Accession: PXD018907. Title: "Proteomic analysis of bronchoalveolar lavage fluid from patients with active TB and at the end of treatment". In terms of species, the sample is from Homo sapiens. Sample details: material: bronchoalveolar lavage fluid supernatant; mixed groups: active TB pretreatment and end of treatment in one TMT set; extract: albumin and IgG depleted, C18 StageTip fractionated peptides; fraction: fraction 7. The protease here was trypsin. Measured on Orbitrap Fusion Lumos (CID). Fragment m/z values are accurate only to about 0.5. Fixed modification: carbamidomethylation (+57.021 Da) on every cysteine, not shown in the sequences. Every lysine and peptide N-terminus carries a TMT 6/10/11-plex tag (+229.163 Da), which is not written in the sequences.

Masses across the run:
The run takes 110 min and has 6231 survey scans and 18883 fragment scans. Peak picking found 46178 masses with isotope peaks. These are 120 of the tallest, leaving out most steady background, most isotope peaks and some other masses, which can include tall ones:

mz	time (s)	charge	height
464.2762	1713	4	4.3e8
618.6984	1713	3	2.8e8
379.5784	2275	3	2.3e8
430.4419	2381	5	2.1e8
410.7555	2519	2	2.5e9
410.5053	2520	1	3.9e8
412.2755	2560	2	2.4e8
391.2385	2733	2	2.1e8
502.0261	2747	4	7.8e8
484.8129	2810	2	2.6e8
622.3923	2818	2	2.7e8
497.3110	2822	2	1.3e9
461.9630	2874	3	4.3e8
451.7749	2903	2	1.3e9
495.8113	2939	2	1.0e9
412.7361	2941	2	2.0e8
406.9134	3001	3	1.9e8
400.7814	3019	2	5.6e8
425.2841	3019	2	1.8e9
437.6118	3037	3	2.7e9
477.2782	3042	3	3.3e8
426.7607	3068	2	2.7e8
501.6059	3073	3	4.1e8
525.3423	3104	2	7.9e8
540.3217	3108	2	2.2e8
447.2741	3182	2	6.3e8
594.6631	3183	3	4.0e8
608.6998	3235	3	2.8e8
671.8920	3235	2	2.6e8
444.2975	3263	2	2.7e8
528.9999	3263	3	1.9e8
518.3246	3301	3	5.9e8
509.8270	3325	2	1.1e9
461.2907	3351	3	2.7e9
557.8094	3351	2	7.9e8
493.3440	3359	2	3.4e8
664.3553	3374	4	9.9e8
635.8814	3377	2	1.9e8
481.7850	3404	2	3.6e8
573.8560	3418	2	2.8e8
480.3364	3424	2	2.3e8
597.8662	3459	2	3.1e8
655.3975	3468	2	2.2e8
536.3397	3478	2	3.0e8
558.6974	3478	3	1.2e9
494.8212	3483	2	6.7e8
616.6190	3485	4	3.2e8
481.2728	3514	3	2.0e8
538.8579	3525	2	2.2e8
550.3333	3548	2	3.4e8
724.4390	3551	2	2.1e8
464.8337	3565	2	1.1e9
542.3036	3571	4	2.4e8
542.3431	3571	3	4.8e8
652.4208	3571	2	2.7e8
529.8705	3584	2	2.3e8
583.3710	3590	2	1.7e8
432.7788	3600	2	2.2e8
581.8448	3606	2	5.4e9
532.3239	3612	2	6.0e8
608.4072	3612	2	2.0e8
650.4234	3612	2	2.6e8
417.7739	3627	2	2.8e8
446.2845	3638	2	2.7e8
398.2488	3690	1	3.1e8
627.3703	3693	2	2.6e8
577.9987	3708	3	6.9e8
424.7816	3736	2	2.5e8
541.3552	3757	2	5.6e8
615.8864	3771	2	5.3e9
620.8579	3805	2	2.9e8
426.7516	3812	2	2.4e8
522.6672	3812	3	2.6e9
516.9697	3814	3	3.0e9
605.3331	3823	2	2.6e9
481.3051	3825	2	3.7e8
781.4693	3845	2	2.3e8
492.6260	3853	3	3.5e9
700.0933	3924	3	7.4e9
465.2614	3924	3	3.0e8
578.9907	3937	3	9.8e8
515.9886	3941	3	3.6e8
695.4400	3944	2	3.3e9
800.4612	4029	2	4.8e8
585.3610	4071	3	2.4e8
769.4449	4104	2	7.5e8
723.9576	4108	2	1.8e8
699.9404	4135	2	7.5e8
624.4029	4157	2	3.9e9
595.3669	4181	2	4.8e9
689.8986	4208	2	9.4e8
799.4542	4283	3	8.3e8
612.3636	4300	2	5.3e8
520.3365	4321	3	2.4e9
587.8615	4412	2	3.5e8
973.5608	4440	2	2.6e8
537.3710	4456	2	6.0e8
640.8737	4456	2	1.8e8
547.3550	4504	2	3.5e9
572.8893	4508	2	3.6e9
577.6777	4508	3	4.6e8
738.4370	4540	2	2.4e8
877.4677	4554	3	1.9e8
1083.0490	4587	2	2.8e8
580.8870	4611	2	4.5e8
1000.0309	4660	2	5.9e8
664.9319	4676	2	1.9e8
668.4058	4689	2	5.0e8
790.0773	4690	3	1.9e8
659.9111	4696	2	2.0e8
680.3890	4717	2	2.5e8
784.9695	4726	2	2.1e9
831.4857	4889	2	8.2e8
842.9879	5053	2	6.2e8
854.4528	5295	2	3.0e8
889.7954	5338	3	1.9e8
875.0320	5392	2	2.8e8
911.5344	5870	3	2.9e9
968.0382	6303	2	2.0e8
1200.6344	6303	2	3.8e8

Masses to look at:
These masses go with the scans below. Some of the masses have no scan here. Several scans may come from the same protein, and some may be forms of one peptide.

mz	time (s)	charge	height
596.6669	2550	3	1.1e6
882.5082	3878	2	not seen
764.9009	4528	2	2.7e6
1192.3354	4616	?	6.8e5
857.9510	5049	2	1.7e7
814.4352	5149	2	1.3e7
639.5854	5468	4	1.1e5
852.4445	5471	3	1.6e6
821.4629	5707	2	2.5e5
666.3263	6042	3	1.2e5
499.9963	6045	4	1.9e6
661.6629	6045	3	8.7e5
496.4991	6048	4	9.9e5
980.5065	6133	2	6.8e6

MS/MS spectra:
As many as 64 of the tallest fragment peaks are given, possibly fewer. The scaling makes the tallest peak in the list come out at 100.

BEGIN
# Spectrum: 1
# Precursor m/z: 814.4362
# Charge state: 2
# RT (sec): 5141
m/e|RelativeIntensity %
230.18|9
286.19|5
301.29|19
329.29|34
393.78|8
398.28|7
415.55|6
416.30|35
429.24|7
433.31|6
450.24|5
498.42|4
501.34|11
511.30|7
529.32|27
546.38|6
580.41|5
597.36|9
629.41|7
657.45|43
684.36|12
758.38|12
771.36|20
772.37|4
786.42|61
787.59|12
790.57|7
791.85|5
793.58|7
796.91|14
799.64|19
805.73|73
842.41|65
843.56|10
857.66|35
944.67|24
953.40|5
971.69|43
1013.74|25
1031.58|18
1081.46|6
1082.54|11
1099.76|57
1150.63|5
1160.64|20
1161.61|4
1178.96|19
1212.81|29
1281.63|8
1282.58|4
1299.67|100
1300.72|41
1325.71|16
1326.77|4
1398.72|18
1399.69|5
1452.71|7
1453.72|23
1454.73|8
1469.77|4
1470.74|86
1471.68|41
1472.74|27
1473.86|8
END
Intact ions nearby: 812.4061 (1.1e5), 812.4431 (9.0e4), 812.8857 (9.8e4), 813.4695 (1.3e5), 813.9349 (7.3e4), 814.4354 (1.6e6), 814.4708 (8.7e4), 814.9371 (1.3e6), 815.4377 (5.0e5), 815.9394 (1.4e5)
Call: VSLQEASSFFQR
How sure: high
Other possibilities: n/a
Source protein: Proline-rich protein 4 (PRR4, Q16378)
Ions assigned: 286.19 [y2-NH3], 301.29 [a1], 329.29 [b1], 398.28 [b2-H2O], 416.30 [b2], 433.31 [y3-NH3], 450.24 [y3], 501.34 [a3], 511.30 [b3-H2O], 529.32 [b3], 580.41 [y4-NH3], 597.36 [y4], 629.41 [a4], 657.45 [b4], 684.36 [y5], 758.38 [a5], 771.36 [y6], 772.37 [y6 13C], 786.42 [b5], 787.59 [b5 13C], 805.73 [prec-H2O^2], 842.41 [y7], 843.56 [y7 13C], 857.66 [b6], 944.67 [b7], 953.40 [y8-H2O], 971.69 [y8], 1013.74 [b8-H2O], 1031.58 [b8], 1081.46 [y9-H2O], 1082.54 [y9-NH3], 1099.76 [y9], 1150.63 [a9], 1160.64 [b9-H2O], 1212.81 [y10], 1281.63 [y11-H2O], 1299.67 [y11], 1300.72 [y11 13C], 1325.71 [b10], 1326.77 [b10 13C], 1453.72 [b11], 1454.73 [b11 13C]

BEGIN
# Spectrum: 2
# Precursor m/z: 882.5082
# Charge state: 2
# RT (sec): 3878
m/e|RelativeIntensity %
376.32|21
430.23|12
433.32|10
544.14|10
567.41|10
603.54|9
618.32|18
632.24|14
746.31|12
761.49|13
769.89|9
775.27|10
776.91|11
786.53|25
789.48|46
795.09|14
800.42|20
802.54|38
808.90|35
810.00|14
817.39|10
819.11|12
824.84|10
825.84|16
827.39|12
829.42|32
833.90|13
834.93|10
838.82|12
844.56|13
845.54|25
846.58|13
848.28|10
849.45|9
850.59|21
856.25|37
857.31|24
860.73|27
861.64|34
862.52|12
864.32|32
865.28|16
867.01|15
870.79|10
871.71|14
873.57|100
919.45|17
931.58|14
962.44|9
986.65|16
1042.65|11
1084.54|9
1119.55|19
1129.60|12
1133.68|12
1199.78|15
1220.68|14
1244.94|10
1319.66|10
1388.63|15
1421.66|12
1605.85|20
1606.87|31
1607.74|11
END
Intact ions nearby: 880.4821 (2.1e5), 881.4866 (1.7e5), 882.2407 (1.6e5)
Call: SQVTTVCQALAK
How sure: high
Other possibilities: n/a
Source protein: Palmitoyl-protein thioesterase 1 (PPT1, P50897)
Ions assigned: 376.32 [y1], 430.23 [y2-NH3], 544.14 [b3], 746.31 [b5], 817.39 [a6], 827.39 [b6-H2O], 845.54 [b6], 846.58 [b6 13C], 873.57 [prec-H2O^2], 919.45 [y6], 1119.55 [y8], 1220.68 [y9], 1319.66 [y10], 1388.63 [b11]

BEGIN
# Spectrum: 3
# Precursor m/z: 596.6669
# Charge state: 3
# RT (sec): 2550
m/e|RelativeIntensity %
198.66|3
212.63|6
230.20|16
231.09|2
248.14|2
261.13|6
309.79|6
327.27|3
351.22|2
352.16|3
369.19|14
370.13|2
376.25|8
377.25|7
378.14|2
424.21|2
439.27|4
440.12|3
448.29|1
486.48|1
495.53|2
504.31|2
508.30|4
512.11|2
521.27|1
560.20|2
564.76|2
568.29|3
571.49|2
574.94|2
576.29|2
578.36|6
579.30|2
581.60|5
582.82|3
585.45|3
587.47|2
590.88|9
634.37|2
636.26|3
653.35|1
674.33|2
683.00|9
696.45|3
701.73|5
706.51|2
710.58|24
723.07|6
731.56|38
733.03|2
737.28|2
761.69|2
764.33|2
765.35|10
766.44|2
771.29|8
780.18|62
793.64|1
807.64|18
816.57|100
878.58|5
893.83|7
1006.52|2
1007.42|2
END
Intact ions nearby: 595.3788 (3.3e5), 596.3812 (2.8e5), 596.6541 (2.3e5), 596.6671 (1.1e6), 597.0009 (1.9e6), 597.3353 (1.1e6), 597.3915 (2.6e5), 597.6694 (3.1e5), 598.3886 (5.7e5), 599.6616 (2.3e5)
Call: PPPPFQNQQRPPR
How sure: high
Other possibilities: n/a
Source protein: Proline-rich protein 4 (PRR4, Q16378)
Ions assigned: 352.16 [y3-NH3], 369.19 [y3], 370.13 [y3 13C], 508.30 [y4-NH3], 568.29 [b8^2], 590.88 [prec-H2O^3], 634.37 [y10^2], 683.00 [y11^2], 710.58 [b10^2], 731.56 [y12^2], 765.35 [b5], 766.44 [b5 13C], 807.64 [b12^2]

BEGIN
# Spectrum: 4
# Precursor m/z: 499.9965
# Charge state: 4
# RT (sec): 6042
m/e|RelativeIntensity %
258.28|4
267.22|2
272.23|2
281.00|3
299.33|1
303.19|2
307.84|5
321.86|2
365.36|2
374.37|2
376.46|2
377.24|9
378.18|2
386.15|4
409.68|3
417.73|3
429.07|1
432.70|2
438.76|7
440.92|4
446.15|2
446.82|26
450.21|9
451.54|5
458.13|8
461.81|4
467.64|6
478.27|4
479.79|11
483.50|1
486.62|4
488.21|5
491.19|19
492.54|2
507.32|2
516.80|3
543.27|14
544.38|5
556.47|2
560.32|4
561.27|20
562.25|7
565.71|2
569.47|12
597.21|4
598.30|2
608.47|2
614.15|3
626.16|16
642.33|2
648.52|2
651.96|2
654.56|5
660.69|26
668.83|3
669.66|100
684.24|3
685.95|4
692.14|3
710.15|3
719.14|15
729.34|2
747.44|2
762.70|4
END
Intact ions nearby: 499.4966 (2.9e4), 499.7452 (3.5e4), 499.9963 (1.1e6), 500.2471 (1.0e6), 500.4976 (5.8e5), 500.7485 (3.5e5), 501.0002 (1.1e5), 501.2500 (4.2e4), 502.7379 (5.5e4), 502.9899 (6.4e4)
Relative to scan 1, this peptide measures about 369.10 Da heavier. Shared peaks include that scan's y3, y4 and y5.
Call: FPSVSLQEASSFFQR with a calcium ion in place of two protons (+37.947 Da) (unlocalised)
How sure: fairly high
Other possibilities: n/a
Source protein: Proline-rich protein 4 (PRR4, Q16378)
Ions assigned: 303.19 [y2], 377.24 [b1], 378.18 [b1 13C], 450.21 [y3], 543.27 [b3-H2O], 544.38 [b3-H2O 13C], 561.27 [b3], 562.25 [b3 13C], 569.47 [y9^2 or b8-H2O^2], 597.21 [y4], 598.30 [y4 13C], 626.16 [y10^2], 669.66 [y11^2], 684.24 [y5], 719.14 [y12^2]

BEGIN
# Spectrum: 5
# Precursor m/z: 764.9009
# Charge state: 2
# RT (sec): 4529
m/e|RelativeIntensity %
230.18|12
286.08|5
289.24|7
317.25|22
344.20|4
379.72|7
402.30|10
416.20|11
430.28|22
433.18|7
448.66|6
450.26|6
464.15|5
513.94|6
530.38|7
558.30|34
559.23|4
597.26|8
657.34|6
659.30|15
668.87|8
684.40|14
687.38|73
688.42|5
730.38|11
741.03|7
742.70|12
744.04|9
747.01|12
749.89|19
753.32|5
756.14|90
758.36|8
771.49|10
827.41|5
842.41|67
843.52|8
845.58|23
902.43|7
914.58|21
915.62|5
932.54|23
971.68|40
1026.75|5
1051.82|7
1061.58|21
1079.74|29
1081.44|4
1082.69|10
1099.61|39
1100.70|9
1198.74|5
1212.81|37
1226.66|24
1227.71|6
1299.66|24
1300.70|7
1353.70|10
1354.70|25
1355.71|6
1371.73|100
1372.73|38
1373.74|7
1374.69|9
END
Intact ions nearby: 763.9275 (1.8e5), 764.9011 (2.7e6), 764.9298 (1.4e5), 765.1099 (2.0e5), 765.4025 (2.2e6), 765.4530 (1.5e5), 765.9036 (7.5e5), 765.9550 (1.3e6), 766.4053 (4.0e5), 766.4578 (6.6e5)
Against scan 1, this peptide measures about 99.07 Da lighter. Recurring here: that scan's y3, y4, y5, y6, y7, y8, y9 and y10. Moved by the same mass: that scan's b2 to 317.25 (b1 here), b3 to 430.28 (b2 here), b4 to 558.30 (b3 here), b5 to 687.38 (b4 here), b6 to 758.36 (b5 here).
Call: SLQEASSFFQR
How sure: high
Other possibilities: n/a
Source protein: Proline-rich protein 4 (PRR4, Q16378)
Ions assigned: 286.08 [y2-NH3], 289.24 [a1], 317.25 [b1], 402.30 [a2], 430.28 [b2], 433.18 [y3-NH3], 450.26 [y3], 530.38 [a3], 558.30 [b3], 559.23 [b3 13C], 597.26 [y4], 659.30 [a4], 684.40 [y5], 687.38 [b4], 688.42 [b4 13C], 730.38 [a5], 753.32 [y6-H2O], 756.14 [prec-H2O^2], 758.36 [b5], 771.49 [y6], 827.41 [b6-H2O], 842.41 [y7], 843.52 [y7 13C], 845.58 [b6], 914.58 [b7-H2O], 932.54 [b7], 971.68 [y8], 1061.58 [b8-H2O], 1079.74 [b8], 1081.44 [y9-H2O], 1099.61 [y9], 1100.70 [y9 13C], 1198.74 [a9], 1212.81 [y10], 1226.66 [b9], 1227.71 [b9 13C], 1354.70 [b10], 1355.71 [b10 13C]

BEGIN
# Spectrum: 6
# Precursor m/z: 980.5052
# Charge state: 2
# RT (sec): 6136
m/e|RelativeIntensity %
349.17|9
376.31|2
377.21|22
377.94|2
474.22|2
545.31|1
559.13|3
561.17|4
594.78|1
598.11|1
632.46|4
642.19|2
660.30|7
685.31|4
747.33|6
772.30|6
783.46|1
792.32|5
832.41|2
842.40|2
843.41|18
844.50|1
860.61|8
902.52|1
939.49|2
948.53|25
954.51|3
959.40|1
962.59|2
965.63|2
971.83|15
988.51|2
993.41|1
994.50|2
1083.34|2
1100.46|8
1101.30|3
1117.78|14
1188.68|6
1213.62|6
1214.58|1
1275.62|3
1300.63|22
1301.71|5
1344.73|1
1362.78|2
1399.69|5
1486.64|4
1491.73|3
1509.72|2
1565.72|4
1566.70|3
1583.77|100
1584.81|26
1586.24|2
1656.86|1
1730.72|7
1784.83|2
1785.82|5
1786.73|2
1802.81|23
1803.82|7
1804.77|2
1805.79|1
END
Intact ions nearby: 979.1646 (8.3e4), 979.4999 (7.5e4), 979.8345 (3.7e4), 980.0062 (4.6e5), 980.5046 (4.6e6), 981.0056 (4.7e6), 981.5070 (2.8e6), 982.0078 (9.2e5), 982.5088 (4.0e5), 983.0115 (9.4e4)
Call: FPSVSLQEASSFFQ(deam)R
How sure: high
Other possibilities: n/a
Source protein: Proline-rich protein 4 (PRR4, Q16378)
Ions assigned: 349.17 [a1], 377.21 [b1], 474.22 [b2], 632.46 [a4], 660.30 [b4], 685.31 [y5], 747.33 [b5], 772.30 [y6], 792.32 [y14^2], 842.40 [b6-H2O], 843.41 [y7], 844.50 [y7 13C], 860.61 [b6], 954.51 [y8-H2O], 971.83 [prec-H2O^2], 988.51 [b7], 1100.46 [y9], 1101.30 [y9 13C], 1117.78 [b8], 1188.68 [b9], 1213.62 [y10], 1214.58 [y10 13C], 1275.62 [b10], 1300.63 [y11], 1301.71 [y11 13C], 1344.73 [b11-H2O], 1362.78 [b11], 1399.69 [y12], 1486.64 [y13], 1491.73 [b12-H2O], 1509.72 [b12], 1565.72 [y14-H2O], 1583.77 [y14], 1584.81 [y14 13C], 1656.86 [b13], 1785.82 [b14], 1786.73 [b14 13C]

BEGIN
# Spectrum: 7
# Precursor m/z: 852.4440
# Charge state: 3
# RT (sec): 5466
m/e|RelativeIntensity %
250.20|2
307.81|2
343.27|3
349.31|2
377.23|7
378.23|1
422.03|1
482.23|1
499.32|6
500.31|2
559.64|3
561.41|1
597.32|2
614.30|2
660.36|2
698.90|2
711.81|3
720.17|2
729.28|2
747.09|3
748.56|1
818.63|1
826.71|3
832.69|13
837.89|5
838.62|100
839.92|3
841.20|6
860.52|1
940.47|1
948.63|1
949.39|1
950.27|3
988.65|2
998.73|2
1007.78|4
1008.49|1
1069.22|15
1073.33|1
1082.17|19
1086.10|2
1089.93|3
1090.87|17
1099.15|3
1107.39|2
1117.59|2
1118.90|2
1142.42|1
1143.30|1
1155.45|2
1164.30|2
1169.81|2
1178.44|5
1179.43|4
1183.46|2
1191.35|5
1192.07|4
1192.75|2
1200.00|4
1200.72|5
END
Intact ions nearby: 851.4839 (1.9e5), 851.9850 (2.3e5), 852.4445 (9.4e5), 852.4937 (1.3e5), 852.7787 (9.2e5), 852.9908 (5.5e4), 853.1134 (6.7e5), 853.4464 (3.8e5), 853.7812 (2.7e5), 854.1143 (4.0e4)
Relative to scan 6, the neutral mass is about 595.31 Da heavier. Shared peaks include scan 6's b1 and b4. Shifted by that mass, divided by the ion's charge: that scan's y14^2 to 1089.93 (y19^2 here).
Call: FPSVSLQEASSFFQ(deam)RDRPAR
How sure: fairly high
Other possibilities: n/a
Source protein: Proline-rich protein 4 (PRR4, Q16378)
Ions assigned: 250.20 [y4^2], 343.27 [y3], 349.31 [a1], 377.23 [b1], 378.23 [b1 13C], 499.32 [y4], 500.31 [y4 13C], 660.36 [b4], 720.17 [y12^2], 832.69 [a6], 1089.93 [y19^2], 1191.35 [b19^2]

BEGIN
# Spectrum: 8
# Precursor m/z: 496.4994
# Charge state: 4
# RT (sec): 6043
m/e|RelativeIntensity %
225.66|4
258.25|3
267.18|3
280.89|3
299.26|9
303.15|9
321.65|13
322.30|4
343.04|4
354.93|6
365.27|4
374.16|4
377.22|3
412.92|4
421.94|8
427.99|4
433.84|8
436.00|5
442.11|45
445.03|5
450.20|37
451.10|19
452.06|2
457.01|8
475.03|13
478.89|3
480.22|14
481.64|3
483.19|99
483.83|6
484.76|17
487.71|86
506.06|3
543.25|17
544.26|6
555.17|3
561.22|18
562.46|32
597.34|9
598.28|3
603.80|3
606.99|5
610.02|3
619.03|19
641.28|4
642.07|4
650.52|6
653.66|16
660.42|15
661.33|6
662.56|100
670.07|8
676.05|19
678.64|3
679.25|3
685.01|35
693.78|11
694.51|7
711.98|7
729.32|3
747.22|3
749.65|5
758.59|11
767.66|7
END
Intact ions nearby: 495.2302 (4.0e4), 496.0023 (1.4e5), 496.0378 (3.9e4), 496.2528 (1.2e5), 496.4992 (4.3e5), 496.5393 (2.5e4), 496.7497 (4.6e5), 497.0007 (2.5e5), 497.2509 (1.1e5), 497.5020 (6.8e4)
Compared with scan 4, this peptide measures about 13.99 Da lighter. Recurring here: scan 4's b1, b3, y2, y3 and y4. Shifted by that mass, divided by the ion's charge: scan 4's y10^2 to 619.03, y11^2 to 662.56.
Call: FPSVSLQEASSFFQR and an aluminium ion in place of three protons (+23.958 Da), position not fixed by the fragments
How sure: fairly high
Other possibilities: n/a
Source protein: Proline-rich protein 4 (PRR4, Q16378)
Ions assigned: 299.26 [y4^2], 303.15 [y2], 377.22 [b1], 421.94 [y7^2], 450.20 [y3], 543.25 [b3-H2O], 544.26 [b3-H2O 13C], 561.22 [b3], 562.46 [y9^2], 597.34 [y4], 598.28 [y4 13C], 619.03 [y10^2], 660.42 [b4], 661.33 [b4 13C], 662.56 [y11^2], 685.01 [b11-H2O^2], 693.78 [b11^2], 758.59 [b12-H2O^2]

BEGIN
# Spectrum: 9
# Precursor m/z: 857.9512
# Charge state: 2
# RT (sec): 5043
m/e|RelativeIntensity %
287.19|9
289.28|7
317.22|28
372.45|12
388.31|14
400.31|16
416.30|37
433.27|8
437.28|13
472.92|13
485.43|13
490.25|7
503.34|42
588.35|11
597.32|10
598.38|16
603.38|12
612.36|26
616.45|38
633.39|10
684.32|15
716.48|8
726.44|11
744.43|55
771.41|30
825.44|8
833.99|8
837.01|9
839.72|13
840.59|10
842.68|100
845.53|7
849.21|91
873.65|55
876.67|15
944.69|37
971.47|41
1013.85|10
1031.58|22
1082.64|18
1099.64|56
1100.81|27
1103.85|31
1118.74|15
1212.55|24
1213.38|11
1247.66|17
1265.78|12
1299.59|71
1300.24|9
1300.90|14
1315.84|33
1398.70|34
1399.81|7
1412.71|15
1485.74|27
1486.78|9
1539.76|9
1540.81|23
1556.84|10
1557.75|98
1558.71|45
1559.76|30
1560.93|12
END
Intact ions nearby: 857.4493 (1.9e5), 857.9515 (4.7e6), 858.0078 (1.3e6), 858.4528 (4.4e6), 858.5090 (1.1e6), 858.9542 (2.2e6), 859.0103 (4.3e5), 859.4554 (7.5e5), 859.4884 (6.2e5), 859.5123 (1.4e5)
Against scan 1, the neutral mass is about 87.03 Da heavier. Recurring here: scan 1's y4, y5, y6, y8, y9, y10 and y11. Shifted by that mass: scan 1's b1 to 416.30 (b2 here), b2 to 503.34 (b3 here), b3 to 616.45 (b4 here), b4 to 744.43 (b5 here), b5 to 873.65 (b6 here).
Call: SVSLQEASSFFQR
How sure: high
Other possibilities: n/a
Source protein: Proline-rich protein 4 (PRR4, Q16378)
Ions assigned: 289.28 [a1], 317.22 [b1], 388.31 [a2], 416.30 [b2], 433.27 [y3-NH3], 485.43 [b3-H2O], 503.34 [b3], 588.35 [a4], 597.32 [y4], 598.38 [b4-H2O], 616.45 [b4], 684.32 [y5], 716.48 [a5], 726.44 [b5-H2O], 744.43 [b5], 771.41 [y6], 825.44 [y7-NH3], 845.53 [a6], 849.21 [prec-H2O^2], 873.65 [b6], 944.69 [b7], 971.47 [y8], 1031.58 [b8], 1099.64 [y9], 1100.81 [y9 13C], 1118.74 [b9], 1212.55 [y10], 1213.38 [y10 13C], 1247.66 [b10-H2O], 1265.78 [b10], 1299.59 [y11], 1398.70 [y12], 1399.81 [y12 13C], 1412.71 [b11], 1540.81 [b12]

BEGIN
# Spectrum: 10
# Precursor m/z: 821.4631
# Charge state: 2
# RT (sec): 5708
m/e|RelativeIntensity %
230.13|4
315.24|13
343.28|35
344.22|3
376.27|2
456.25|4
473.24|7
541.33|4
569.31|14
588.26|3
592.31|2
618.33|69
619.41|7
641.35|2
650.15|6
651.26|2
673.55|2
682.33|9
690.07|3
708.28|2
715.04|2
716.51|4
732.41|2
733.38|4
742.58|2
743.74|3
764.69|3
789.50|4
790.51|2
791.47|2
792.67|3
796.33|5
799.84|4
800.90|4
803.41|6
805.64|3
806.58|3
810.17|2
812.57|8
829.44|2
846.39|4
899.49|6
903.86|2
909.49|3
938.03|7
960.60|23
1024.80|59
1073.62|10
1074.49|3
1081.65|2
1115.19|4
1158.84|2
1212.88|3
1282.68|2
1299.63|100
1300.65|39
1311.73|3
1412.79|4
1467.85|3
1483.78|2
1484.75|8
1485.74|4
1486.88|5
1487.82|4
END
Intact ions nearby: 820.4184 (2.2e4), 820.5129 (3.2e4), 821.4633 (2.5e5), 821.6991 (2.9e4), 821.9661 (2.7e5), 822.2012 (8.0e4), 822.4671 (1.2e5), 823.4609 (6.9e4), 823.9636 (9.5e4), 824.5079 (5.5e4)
Call: LPEINLDGMVGVR
How sure: high
Other possibilities: n/a
Source protein: UPF0764 protein C16orf89 (C16orf89, Q6UX73)
Ions assigned: 315.24 [a1], 343.28 [b1], 541.33 [a3], 569.31 [b3], 618.33 [y6], 619.41 [y6 13C], 682.33 [b4], 733.38 [y7], 796.33 [b5], 812.57 [prec-H2O^2], 829.44 [y8-NH3], 846.39 [y8], 909.49 [b6], 960.60 [y9], 1024.80 [b7], 1073.62 [y10], 1074.49 [y10 13C], 1081.65 [b8], 1282.68 [y12-NH3], 1299.63 [y12], 1300.65 [y12 13C], 1311.73 [b10], 1467.85 [b12]

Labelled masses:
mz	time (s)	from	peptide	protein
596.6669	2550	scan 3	PPPPFQNQQRPPR	PRR4
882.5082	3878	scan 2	SQVTTVCQALAK	PPT1
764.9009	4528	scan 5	SLQEASSFFQR	PRR4
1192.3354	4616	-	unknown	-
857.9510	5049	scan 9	SVSLQEASSFFQR	PRR4
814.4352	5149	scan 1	VSLQEASSFFQR	PRR4
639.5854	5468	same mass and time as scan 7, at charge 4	FPSVSLQEASSFFQ(deam)RDRPAR	PRR4
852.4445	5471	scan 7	FPSVSLQEASSFFQ(deam)RDRPAR	PRR4
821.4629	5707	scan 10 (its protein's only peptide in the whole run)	LPEINLDGMVGVR	C16orf89 (rests on one peptide)
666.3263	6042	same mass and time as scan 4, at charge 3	FPSVSLQEASSFFQR with a calcium ion in place of two protons (+37.947 Da); the site is not settled	PRR4
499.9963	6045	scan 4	FPSVSLQEASSFFQR with a calcium ion in place of two protons (+37.947 Da); the site is not settled	PRR4
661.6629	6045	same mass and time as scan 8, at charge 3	FPSVSLQEASSFFQR, carrying an aluminium ion in place of three protons (+23.958 Da) at an undetermined site	PRR4
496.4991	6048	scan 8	FPSVSLQEASSFFQR + an aluminium ion in place of three protons (+23.958 Da) (site open)	PRR4
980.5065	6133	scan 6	FPSVSLQEASSFFQ(deam)R	PRR4

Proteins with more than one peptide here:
- Scans 1, 3, 4, 5, 6, 7, 8 and 9: 6 peptides of Proline-rich protein 4 (PRR4, Q16378). These scans cover residues 84-96 and 107-126 of its 134 residues.